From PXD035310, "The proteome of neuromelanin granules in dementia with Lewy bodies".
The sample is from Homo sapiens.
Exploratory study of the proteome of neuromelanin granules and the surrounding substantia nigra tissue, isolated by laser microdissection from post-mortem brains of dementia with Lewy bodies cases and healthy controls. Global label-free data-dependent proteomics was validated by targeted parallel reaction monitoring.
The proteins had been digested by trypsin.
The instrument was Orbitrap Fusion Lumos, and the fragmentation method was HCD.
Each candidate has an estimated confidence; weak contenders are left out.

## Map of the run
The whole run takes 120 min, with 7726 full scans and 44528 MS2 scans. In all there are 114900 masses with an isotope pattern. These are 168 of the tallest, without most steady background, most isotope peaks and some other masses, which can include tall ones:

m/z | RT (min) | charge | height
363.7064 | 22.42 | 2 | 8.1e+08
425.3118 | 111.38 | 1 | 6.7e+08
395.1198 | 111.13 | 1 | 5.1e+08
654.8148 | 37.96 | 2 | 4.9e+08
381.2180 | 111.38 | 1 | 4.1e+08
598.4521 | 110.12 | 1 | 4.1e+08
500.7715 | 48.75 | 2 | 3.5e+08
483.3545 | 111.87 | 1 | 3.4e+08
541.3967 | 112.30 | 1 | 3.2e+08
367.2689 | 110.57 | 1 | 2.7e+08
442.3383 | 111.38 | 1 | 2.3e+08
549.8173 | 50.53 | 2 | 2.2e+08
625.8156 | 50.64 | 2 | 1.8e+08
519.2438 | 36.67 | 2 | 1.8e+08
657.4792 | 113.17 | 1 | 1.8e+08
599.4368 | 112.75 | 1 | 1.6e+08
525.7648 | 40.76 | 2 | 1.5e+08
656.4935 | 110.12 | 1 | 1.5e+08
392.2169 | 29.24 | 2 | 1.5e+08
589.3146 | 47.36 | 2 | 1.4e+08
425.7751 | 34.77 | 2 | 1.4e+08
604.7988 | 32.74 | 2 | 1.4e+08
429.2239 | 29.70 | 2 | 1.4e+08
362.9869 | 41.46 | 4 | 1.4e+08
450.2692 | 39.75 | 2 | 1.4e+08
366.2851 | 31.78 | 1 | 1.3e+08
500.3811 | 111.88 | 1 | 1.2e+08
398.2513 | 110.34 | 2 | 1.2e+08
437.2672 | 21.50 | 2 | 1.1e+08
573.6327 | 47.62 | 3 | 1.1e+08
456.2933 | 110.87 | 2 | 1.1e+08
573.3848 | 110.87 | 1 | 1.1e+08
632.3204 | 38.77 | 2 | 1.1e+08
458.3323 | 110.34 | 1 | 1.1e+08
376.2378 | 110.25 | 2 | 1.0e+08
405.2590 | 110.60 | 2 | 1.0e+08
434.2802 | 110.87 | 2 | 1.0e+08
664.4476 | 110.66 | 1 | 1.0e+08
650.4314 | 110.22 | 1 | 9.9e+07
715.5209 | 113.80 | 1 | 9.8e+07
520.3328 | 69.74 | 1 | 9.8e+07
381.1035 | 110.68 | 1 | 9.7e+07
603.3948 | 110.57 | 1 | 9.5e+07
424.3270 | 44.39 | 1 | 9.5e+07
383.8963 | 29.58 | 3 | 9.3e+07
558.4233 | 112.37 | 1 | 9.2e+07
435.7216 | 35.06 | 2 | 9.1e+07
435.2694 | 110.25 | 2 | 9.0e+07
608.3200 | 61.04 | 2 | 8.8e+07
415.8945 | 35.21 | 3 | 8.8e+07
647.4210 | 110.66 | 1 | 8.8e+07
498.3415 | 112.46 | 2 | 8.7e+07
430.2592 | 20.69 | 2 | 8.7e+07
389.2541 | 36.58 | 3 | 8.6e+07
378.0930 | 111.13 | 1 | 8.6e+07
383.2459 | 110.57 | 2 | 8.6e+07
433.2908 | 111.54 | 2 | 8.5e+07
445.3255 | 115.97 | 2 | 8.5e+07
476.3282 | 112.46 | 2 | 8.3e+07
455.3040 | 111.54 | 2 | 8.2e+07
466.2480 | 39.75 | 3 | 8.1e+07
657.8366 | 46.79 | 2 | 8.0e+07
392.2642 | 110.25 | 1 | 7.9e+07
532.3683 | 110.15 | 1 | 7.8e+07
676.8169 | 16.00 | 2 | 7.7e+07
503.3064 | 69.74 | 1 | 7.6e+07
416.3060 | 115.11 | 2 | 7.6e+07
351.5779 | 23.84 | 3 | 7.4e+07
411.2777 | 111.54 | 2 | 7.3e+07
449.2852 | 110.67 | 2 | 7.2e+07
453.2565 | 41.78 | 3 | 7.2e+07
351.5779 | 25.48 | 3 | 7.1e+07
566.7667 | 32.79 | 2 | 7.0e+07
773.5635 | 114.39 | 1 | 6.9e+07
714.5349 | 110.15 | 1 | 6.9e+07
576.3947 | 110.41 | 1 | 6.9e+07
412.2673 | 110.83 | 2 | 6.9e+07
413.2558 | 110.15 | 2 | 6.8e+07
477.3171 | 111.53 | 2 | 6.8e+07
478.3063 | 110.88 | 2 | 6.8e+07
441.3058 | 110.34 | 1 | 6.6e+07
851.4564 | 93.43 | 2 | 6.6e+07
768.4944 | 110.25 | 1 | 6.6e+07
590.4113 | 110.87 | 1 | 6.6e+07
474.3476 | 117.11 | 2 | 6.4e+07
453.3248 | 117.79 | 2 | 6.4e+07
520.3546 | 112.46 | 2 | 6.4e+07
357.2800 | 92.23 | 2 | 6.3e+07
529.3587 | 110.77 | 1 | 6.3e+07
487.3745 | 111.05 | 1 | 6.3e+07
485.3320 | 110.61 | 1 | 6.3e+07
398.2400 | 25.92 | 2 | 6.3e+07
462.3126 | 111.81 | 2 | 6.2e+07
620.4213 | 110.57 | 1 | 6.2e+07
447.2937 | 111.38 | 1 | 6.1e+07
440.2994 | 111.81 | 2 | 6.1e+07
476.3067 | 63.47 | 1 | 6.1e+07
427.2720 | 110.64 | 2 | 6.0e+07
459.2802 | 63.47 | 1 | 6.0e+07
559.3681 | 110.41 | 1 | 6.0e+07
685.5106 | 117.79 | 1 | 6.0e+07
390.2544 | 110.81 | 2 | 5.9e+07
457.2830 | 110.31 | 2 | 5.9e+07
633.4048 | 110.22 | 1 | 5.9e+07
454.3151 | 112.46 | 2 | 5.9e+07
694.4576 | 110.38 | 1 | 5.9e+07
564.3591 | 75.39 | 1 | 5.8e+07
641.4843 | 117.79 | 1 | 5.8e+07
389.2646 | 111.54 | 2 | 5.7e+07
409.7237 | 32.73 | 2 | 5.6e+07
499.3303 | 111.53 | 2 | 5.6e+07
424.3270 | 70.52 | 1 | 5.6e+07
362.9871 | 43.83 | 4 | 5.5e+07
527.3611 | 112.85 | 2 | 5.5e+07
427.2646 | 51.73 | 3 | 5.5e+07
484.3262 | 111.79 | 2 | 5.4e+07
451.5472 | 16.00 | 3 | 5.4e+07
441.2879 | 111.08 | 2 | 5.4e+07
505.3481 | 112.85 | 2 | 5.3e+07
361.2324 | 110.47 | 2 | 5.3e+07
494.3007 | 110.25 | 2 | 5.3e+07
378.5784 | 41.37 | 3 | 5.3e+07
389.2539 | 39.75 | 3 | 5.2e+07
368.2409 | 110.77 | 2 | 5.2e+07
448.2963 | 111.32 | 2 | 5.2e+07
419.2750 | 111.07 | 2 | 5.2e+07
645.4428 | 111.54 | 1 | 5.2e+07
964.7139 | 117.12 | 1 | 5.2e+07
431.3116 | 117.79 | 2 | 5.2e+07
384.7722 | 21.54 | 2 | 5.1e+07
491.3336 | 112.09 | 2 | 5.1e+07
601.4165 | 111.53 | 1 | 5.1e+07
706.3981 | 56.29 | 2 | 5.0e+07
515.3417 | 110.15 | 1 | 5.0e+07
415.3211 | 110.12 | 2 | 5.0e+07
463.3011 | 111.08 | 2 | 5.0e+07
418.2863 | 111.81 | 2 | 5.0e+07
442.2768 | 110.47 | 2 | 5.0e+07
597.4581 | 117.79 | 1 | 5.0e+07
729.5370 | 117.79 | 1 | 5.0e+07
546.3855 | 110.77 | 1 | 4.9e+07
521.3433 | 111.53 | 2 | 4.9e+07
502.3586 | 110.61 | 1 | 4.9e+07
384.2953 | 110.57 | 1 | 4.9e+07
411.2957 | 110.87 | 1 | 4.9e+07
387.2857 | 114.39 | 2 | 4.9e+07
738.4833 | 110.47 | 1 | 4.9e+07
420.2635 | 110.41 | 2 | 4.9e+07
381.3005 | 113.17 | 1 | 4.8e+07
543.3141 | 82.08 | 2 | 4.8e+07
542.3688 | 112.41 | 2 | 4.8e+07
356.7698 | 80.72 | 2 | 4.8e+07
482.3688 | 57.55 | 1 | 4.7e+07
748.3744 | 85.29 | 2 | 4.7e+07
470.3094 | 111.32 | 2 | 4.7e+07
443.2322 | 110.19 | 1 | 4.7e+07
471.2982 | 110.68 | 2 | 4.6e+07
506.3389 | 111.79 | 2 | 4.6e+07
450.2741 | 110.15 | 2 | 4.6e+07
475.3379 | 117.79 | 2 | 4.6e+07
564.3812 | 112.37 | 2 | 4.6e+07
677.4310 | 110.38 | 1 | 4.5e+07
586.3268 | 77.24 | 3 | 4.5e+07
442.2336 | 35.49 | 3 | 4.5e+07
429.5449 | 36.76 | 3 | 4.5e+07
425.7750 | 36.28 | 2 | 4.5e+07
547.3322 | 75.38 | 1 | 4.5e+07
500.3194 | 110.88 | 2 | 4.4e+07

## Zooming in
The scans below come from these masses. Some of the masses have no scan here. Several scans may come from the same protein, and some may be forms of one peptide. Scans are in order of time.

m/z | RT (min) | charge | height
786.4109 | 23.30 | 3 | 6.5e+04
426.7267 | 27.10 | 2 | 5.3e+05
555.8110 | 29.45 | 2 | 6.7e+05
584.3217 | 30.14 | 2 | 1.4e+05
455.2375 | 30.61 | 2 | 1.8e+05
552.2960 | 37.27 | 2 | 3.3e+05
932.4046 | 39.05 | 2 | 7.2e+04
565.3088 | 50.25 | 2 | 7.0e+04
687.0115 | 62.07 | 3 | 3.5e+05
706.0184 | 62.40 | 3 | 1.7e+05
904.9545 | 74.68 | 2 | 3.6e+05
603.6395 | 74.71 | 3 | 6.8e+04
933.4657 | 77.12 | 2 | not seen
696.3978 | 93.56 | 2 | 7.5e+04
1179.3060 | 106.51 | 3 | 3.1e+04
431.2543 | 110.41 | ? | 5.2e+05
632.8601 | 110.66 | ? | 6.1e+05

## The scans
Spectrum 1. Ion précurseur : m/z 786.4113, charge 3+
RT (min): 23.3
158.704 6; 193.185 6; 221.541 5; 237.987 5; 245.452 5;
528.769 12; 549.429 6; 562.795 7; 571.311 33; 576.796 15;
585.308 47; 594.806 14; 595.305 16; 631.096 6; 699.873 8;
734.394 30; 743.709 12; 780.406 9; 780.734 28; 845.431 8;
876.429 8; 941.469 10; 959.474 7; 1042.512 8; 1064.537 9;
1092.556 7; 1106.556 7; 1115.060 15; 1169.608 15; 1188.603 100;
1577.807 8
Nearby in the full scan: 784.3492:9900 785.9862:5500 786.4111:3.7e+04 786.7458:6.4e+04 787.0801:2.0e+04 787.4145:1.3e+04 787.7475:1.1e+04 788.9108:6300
Explained peaks: none
Matches: no peptide assigned

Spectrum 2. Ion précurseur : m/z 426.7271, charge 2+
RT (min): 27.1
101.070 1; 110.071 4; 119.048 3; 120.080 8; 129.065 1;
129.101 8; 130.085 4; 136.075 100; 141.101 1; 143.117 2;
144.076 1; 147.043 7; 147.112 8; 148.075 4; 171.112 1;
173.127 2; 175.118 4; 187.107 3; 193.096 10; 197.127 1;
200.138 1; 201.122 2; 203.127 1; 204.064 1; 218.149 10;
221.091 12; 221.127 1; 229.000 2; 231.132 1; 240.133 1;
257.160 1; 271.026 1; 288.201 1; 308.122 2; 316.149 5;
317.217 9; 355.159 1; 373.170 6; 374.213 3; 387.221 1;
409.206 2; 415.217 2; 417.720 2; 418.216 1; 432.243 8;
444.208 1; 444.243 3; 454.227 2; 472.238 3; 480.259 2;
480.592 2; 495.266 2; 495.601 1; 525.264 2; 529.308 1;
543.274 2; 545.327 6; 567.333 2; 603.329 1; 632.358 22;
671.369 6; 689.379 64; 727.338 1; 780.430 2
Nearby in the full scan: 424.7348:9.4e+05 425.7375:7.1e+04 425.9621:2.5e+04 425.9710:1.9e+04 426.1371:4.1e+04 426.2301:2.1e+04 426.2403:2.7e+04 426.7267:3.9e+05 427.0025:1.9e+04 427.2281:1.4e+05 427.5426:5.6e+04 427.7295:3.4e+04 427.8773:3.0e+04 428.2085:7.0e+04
Explained peaks: y1 (147.112); y2 (218.149); y3 (317.217); y4 (432.243); y5 (545.327); y6 (632.358); y7 (689.379); b2 (221.091); b3 (308.122); y1-18 (129.101); y1-17 (130.085); y2-18 (200.138); y2-17 (201.122); y4-17 (415.217); y7-18 (671.369); a2 (193.096); precursor-18^2+ (417.720); precursor-17^2+ (418.216); int VA-28 (143.117); int VA (171.112); int SLD (316.149); int GSLD (373.170); Imm-Y (136.075)
Matches: {"YGSLDVAK": "secure"}

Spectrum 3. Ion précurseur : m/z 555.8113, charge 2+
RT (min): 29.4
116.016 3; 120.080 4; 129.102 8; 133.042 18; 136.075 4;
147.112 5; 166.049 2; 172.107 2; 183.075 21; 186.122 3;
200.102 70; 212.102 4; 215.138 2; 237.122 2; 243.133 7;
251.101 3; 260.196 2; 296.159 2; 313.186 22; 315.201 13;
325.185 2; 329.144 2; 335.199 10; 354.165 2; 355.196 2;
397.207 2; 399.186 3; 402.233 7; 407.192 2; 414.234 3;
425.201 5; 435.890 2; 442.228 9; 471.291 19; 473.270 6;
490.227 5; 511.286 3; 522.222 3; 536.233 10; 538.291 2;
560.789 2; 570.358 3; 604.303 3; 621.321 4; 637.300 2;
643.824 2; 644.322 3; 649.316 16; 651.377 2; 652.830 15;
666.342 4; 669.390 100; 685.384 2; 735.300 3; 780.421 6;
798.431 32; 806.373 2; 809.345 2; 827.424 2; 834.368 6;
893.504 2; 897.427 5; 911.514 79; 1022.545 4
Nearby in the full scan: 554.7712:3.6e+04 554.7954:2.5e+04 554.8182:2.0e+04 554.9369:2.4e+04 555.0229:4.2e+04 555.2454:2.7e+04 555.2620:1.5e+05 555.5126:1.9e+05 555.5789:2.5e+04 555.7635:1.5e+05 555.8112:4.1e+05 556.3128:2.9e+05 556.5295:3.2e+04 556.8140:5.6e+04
Explained peaks: y1 (147.112); y3 (315.201); y4 (402.233); y5 (473.270); y7 (669.390); y7^2+ (335.199); y8 (798.431); y9 (911.514); b2 (200.102); b3 (313.186); b4 (442.228); y1-18 (129.102); y7-18 (651.377); y8-18 (780.421); y9-18 (893.504); y10-17 (1022.545); y10-18^2+ (511.286); b2-17 (183.075); b3-17 (296.159); b4-17 (425.201); b6-17 (621.321); a2 (172.107); a4 (414.234); int LE-28 (215.138); int LE (243.133); int PVAS (355.196); int EPVA (397.207)
Matches: {"AQLEPVASPAK": "secure"}

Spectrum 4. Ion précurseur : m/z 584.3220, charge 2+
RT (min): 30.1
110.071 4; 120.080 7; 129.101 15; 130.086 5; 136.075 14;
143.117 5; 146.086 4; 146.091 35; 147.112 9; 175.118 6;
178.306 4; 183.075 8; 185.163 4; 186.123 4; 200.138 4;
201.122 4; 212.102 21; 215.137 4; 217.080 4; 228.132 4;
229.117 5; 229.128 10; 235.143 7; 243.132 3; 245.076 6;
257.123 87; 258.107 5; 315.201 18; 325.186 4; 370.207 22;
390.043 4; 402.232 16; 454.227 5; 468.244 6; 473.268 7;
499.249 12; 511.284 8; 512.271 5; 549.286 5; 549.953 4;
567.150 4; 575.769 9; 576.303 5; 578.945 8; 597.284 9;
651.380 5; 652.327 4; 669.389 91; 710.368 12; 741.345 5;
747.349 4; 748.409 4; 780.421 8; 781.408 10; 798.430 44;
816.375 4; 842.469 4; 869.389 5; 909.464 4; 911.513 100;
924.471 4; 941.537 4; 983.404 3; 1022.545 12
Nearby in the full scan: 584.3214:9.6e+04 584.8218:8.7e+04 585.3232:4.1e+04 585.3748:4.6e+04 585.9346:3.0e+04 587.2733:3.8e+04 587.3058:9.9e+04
Relative to scan 3, this peptide measures about 57.02 Da heavier. Recurring here: that scan's y1, y3, y4, y5, y7, y8 and y9. Moved by the same mass: scan 3's b2 to 257.123, b3 to 370.207, b4 to 499.249.
Explained peaks: y1 (147.112); y3 (315.201); y4 (402.232); y5 (473.268); y7 (669.389); y8 (798.430); y9 (911.513); b2 (257.123); b3 (370.207); b4 (499.249); y1-18 (129.101); y1-17 (130.086); y2-18 (200.138); y2-17 (201.122); y5-18^2+ (228.132); y7-18 (651.380); y8-18 (780.421); y8-17 (781.408); y10-17 (1022.545); y10-18^2+ (511.284); a2 (229.128); int LE-28 (215.137); int LE (243.132); int QLEP (468.244)
Matches: {"(cam)-AQLEPVASPAK": "favoured"}

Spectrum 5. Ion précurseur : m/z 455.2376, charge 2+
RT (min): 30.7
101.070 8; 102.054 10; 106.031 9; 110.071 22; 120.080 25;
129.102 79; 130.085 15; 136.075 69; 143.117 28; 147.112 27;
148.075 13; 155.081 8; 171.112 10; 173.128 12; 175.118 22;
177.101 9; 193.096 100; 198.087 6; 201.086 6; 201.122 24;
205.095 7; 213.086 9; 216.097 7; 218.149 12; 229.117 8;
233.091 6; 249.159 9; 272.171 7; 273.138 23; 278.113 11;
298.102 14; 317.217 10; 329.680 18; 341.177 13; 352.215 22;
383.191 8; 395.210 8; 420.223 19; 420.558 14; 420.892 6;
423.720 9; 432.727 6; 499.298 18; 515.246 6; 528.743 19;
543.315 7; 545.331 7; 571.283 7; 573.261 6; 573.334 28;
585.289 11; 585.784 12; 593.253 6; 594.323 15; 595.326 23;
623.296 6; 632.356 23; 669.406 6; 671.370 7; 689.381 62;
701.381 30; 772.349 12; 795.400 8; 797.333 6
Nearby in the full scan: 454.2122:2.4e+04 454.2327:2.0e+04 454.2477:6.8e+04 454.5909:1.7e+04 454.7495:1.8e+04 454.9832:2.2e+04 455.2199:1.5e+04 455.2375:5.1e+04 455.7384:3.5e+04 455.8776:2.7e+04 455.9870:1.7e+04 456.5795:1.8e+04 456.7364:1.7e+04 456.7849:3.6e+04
Against scan 2, this peptide measures about 57.02 Da heavier. Recurring here: scan 2's y1, y2, y3, y5, y6 and y7. Shifted by that mass: that scan's b2 to 278.113.
Explained peaks: y1 (147.112); y2 (218.149); y3 (317.217); y5 (545.331); y6 (632.356); y7 (689.381); b2 (278.113); b5 (593.253); y1-18 (129.102); y1-17 (130.085); y2-17 (201.122); y7-18 (671.370); a1 (193.096); Imm-Y (136.075)
Matches: {"(cam)-YGSLDVAK": "probable"}

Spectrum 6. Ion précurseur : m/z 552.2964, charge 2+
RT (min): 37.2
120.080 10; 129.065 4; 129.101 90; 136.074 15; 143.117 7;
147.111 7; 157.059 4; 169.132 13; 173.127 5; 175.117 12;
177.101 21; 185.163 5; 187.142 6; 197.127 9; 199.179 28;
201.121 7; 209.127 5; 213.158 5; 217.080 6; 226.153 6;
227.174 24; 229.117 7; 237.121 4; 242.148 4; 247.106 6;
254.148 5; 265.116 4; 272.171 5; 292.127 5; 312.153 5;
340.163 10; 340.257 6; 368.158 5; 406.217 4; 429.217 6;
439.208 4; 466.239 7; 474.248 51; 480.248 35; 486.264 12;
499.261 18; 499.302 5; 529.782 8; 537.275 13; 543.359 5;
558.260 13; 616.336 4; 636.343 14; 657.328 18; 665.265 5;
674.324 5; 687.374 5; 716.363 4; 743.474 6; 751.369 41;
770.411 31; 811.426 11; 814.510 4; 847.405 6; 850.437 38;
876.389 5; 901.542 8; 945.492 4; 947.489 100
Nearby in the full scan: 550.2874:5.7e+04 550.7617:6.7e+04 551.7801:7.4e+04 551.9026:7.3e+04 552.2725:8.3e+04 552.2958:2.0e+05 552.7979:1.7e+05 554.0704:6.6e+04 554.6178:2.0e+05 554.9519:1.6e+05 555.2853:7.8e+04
Explained peaks: y1 (175.117); y3 (466.239); y4 (537.275); y5 (636.343); y6 (751.369); y7 (850.437); y8 (947.489); y8^2+ (474.248); b2 (254.148); a1 (129.101); a2 (226.153); int PV-28 (169.132); int PV (197.127); int YQ (292.127); int PVD (312.153); Imm-Y (136.074)
Matches: {"(cam)-VPVDVAYQR": "probable"}

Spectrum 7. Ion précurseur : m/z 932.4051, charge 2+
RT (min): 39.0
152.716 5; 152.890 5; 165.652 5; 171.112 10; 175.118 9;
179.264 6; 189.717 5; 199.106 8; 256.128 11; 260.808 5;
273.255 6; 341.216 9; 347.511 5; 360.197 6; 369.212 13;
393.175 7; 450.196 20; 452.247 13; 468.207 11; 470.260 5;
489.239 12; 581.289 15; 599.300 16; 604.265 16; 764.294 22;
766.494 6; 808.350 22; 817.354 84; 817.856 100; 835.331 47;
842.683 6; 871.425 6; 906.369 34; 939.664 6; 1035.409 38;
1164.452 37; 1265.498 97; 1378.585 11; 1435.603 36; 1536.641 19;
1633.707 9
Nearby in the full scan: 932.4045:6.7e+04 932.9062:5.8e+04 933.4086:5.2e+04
Explained peaks: y1 (175.118); y3 (360.197); y4 (489.239); y5 (604.265); y6 (764.294); y7 (835.331); y8 (906.369); y9 (1035.409); y10 (1164.452); y11 (1265.498); y12 (1378.585); y13 (1435.603); y14 (1536.641); y15 (1633.707); y15^2+ (817.354); b6 (599.300); y15-18^2+ (808.350); b5-18 (468.207); b6-18 (581.289); int GL (171.112); int TP (199.106); int PTG (256.128); int PTGL (369.212); int PTGLT (470.260); y15^2+ isotope (817.856)
Matches: {"ETPTGLTEEAAC(cam)DEGQR": "secure"}

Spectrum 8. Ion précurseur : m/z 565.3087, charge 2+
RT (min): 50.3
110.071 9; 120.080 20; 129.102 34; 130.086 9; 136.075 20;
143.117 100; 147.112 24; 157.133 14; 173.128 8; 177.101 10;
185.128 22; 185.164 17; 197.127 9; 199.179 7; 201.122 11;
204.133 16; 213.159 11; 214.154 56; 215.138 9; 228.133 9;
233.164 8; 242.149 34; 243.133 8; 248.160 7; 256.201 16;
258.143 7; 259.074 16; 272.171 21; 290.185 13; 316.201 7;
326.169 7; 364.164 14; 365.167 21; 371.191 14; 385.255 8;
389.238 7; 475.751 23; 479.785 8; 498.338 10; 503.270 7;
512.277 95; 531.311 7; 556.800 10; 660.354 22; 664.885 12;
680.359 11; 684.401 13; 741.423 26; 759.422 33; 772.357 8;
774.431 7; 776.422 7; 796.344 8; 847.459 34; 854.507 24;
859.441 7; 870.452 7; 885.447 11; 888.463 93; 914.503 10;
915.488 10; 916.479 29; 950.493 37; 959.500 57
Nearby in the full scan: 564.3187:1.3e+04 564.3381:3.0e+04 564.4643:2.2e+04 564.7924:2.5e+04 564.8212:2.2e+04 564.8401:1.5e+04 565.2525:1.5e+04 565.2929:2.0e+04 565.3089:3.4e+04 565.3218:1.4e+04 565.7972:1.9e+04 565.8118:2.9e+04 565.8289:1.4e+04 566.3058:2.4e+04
Explained peaks: y1 (147.112); y3 (389.238); y5 (531.311); y6 (660.354); y7 (759.422); y8 (888.463); y9 (959.500); b2 (242.149); b3 (371.191); y1-18 (129.102); y1-17 (130.086); y2-18 (258.143); y8-18 (870.452); a1 (143.117); a2 (214.154); int AL-28 (157.133); int AL (185.128); int LE-28 (215.138); int LE (243.133)
Matches: {"(cam)-LAEVEAALEK": "favoured"}

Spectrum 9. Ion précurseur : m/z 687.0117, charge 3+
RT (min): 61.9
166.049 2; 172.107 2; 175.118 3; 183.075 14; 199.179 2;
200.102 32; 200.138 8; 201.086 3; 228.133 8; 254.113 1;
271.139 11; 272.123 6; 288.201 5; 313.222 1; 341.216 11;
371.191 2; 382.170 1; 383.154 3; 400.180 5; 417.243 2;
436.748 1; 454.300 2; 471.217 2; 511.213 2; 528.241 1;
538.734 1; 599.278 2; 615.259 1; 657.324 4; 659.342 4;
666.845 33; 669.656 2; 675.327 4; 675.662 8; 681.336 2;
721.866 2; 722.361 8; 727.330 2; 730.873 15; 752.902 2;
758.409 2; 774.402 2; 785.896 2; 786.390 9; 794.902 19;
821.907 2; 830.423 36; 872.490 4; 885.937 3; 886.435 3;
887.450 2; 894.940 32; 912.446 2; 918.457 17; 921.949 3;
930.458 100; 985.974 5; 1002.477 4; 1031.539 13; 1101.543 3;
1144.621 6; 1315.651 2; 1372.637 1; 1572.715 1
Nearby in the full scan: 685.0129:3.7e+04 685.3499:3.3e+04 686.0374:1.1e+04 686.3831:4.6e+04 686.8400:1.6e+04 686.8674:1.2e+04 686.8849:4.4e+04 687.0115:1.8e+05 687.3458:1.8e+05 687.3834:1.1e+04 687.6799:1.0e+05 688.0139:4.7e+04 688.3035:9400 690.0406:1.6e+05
Explained peaks: y1 (175.118); y2 (288.201); y3 (417.243); y7 (872.490); y7^2+ (436.748); y11^2+ (666.845); y12^2+ (730.873); y13^2+ (794.902); y14^2+ (830.423); y15^2+ (894.940); y16^2+ (930.458); b2 (200.102); b3 (271.139); b4 (400.180); b5 (471.217); b6 (599.278); b7 (727.330); y11-17 (1315.651); y12-18^2+ (721.866); y12-17^2+ (722.361); y13-18^2+ (785.896); y13-17^2+ (786.390); y14-17^2+ (821.907); y15-18^2+ (885.937); y15-17^2+ (886.435); y16-17^2+ (921.949); y17-17^2+ (985.974); b2-17 (183.075); b3-17 (254.113); b4-18 (382.170); b4-17 (383.154); a2 (172.107); precursor-17^3+ (681.336); int AE (201.086); int AEA (272.123)
Matches: {"AQAEAQQPTFDALRDELR": "secure"}

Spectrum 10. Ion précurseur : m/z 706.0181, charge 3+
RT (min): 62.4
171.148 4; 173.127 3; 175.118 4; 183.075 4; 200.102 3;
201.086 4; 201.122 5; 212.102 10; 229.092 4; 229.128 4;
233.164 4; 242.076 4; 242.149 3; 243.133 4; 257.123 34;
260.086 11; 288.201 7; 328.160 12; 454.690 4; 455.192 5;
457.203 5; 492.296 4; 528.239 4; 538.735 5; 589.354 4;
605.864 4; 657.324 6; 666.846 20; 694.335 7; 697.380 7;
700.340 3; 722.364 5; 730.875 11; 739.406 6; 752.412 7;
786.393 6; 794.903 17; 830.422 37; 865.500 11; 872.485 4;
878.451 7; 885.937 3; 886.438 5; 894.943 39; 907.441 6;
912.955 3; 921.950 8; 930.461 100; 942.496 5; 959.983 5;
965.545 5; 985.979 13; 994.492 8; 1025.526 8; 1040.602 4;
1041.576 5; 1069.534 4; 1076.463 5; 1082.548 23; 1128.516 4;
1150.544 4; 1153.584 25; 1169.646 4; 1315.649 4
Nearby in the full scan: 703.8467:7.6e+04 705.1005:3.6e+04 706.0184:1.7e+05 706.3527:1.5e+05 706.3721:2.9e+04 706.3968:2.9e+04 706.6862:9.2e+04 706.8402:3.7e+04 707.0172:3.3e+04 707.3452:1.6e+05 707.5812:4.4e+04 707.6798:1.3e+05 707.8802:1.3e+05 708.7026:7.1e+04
Against scan 9, the neutral mass is about 57.02 Da heavier. Shared peaks include that scan's y2, y7, y11^2+, y12^2+, y13^2+, y14^2+, y15^2+ and y16^2+. Shifted by that mass: that scan's b2 to 257.123, b3 to 328.160, b4 to 457.203, b5 to 528.239.
Explained peaks: y1 (175.118); y2 (288.201); y7 (872.485); y11^2+ (666.846); y12^2+ (730.875); y13^2+ (794.903); y14^2+ (830.422); y15^2+ (894.943); y16^2+ (930.461); y17^2+ (994.492); b2 (257.123); b3 (328.160); b4 (457.203); b5 (528.239); y11-17 (1315.649); y12-17^2+ (722.364); y13-17^2+ (786.393); y15-18^2+ (885.937); y15-17^2+ (886.438); y16-17^2+ (921.950); y17-17^2+ (985.979); a2 (229.128); precursor-17^3+ (700.340); int AE-18 (183.075); int QA (200.102); int AE (201.086); int EL (243.133)
Matches: {"(cam)-AQAEAQQPTFDALRDELR": "probable"}

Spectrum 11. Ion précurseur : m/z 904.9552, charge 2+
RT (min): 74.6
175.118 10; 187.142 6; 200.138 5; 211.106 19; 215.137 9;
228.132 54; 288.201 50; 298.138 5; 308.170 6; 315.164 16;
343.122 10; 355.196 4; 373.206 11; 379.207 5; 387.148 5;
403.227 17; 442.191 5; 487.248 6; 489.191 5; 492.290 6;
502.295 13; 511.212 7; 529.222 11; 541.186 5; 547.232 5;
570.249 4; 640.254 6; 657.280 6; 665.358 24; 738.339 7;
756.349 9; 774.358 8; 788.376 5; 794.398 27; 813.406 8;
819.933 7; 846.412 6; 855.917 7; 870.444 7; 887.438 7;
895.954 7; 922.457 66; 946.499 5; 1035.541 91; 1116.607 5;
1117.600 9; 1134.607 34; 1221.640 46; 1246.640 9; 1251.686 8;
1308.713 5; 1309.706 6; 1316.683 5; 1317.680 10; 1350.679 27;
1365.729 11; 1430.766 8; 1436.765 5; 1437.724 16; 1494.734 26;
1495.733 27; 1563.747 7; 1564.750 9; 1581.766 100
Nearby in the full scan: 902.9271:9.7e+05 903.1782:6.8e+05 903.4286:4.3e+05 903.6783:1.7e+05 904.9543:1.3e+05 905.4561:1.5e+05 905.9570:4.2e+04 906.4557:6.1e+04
Explained peaks: y1 (175.118); y2 (288.201); y3 (403.227); y4 (502.295); y5 (665.358); y6 (794.398); y7 (922.457); y8 (1035.541); y9 (1134.607); y10 (1221.640); y11 (1350.679); y12 (1437.724); y13 (1494.734); y14 (1581.766); b2 (228.132); b3 (315.164); b8 (774.358); b9 (887.438); y9-18 (1116.607); y14-18 (1563.747); y14-17 (1564.750); y15-18^2+ (846.412); b2-17 (211.106); b3-17 (298.138); b5-17 (442.191); b6-18 (570.249); b7-18 (657.280); b8-18 (756.349); a2 (200.138); y13 isotope (1495.733)
Matches: {"VQSGSESVIQEYVDLR": "secure"}
Probably co-isolated: TLASAGGPDNLVLLNPEK, charge 2, m/z 904.99; its peaks: b2 (215.137); b4 (373.206); y4 (487.248); y11 (1251.686); y12 (1308.713); y13 (1365.729); b15 (1436.765)

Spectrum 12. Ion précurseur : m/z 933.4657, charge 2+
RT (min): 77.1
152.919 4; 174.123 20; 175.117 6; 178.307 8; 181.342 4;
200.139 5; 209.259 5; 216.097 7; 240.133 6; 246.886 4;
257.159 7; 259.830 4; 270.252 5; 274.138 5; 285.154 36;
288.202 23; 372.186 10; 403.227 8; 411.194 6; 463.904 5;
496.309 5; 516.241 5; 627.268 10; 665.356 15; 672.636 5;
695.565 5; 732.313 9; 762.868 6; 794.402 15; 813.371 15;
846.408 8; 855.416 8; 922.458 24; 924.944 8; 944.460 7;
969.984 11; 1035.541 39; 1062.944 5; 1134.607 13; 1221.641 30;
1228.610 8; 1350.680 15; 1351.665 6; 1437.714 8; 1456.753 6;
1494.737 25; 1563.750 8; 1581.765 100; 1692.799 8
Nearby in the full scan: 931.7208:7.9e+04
Relative to scan 11, the neutral mass is about 57.02 Da heavier. The peaks in common include that scan's y7, y8, y9, y10, y11, y12, y13 and y14. Shifted by that mass: scan 11's b2 to 285.154, b3 to 372.186, b9 to 944.460.
Explained peaks: y1 (175.117); y2 (288.202); y3 (403.227); y5 (665.356); y6 (794.402); y7 (922.458); y8 (1035.541); y9 (1134.607); y10 (1221.641); y11 (1350.680); y12 (1437.714); y13 (1494.737); y14 (1581.765); y15^2+ (855.416); b2 (285.154); b3 (372.186); b5 (516.241); b7 (732.313); b9 (944.460); y14-18 (1563.750); y15-17 (1692.799); y15-18^2+ (846.408); b4-18 (411.194); b6-18 (627.268); b8-18 (813.371); a2 (257.159); precursor-17^2+ (924.944); int QS (216.097)
Matches: {"(cam)-VQSGSESVIQEYVDLR": "favoured"}

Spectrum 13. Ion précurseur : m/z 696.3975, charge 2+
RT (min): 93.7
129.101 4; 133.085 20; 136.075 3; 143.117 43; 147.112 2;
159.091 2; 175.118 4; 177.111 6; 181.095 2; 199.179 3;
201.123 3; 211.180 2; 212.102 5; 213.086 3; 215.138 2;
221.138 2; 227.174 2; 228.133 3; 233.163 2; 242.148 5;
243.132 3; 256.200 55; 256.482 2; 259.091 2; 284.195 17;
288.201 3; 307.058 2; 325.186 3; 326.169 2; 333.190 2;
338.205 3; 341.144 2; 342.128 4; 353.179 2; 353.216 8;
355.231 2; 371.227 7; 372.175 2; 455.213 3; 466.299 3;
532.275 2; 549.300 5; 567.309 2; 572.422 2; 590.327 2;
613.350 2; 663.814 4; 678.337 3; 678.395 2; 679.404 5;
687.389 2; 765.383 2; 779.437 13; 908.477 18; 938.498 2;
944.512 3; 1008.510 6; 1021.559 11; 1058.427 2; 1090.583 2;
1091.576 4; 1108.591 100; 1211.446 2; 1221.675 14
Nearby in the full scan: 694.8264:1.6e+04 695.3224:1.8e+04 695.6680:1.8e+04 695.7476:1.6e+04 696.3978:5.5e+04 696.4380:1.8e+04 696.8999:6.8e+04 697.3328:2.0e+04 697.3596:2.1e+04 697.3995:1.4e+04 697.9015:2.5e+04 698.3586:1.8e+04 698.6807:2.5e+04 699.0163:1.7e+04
Explained peaks: y1 (175.118); y2 (288.201); y5 (678.395); y6 (779.437); y7 (908.477); y8 (1021.559); y9 (1108.591); y10 (1221.675); b2 (284.195); b3 (371.227); b5 (613.350); y9-18 (1090.583); y9-17 (1091.576); b3-18 (353.216); b4-18 (466.299); a1 (143.117); a2 (256.200); precursor-18^2+ (687.389); int LL-28 (199.179); int IS (201.123); int LE-28 (215.138); int LL (227.174); int NL (228.133); int LE (243.132); Imm-Y (136.075)
Matches: {"(cam)-IISLETYNLLR": "favoured"}

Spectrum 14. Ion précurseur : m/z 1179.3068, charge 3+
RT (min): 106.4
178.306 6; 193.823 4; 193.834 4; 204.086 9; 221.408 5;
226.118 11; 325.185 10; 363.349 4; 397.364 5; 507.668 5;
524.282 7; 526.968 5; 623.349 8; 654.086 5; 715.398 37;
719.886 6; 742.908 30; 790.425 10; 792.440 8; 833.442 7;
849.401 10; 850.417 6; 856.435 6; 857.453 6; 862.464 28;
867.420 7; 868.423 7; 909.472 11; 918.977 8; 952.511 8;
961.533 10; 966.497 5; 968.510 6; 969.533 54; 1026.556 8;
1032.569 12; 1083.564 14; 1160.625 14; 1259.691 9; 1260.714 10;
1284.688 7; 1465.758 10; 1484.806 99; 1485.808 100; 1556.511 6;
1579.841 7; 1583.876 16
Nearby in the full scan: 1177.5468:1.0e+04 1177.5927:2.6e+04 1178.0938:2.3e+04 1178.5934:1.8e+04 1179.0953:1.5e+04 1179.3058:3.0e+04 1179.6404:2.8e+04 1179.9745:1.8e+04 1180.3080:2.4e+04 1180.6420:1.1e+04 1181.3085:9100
Explained peaks: y7 (715.398); y8 (862.464); y9 (961.533); y10 (1032.569); y11 (1160.625); y12 (1259.691); y14 (1484.806); y14^2+ (742.908); y15 (1583.876); y15^2+ (792.440); b8 (969.533); b9 (1026.556); b14 (1465.758); b16^2+ (833.442); b4-18 (524.282); b8-17 (952.511); b19-17^2+ (968.510); int PQ (226.118); int VPQ (325.185); int PQVQAV (623.349); y14 isotope (1485.808)
Matches: {"(cam)-IKQDSNLIGPEGGVLSSTVVPQVQAVFPEGALTK": "outside chance"}

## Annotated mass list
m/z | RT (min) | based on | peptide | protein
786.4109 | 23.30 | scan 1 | not assigned | -
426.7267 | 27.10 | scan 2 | YGSLDVAK | ANK2
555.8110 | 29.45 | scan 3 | AQLEPVASPAK | PLEC
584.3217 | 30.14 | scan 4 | (cam)-AQLEPVASPAK (uncertain) | PLEC, if the peptide is right
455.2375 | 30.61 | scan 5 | (cam)-YGSLDVAK | ANK2
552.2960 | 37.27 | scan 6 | (cam)-VPVDVAYQR | PLEC (or a close relative)
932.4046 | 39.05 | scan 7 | ETPTGLTEEAAC(cam)DEGQR | ANK2
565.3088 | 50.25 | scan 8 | (cam)-LAEVEAALEK (uncertain) | PLEC, if the peptide is right
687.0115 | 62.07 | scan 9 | AQAEAQQPTFDALRDELR | PLEC
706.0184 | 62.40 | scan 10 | (cam)-AQAEAQQPTFDALRDELR | PLEC
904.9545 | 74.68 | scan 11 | VQSGSESVIQEYVDLR | PLEC
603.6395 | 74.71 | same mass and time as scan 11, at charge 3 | VQSGSESVIQEYVDLR | PLEC
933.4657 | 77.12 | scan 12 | (cam)-VQSGSESVIQEYVDLR (uncertain) | PLEC, if the peptide is right
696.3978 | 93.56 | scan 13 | (cam)-IISLETYNLLR (uncertain) | PLEC, if the peptide is right
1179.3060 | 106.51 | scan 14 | (cam)-IKQDSNLIGPEGGVLSSTVVPQVQAVFPEGALTK (only a guess) | ANK2, if the peptide is right
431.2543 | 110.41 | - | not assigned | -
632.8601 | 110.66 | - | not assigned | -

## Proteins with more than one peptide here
- Scans 2, 5 and 7: 2 peptides of Ankyrin-2 (ANK2, Q01484). These scans cover residues 573-580 and 2338-2354 of its 3957 residues. Scan 14 may belong here too.
- Scans 3, 6, 9, 10 and 11: 4 peptides of Plectin (PLEC, Q15149). These scans cover residues 1274-1291, 1428-1438, 1442-1457 and 3620-3628 of its 4684 residues. 1 of the peptides could also come from a close relative. Scans 4, 8, 12 and 13 may belong here too.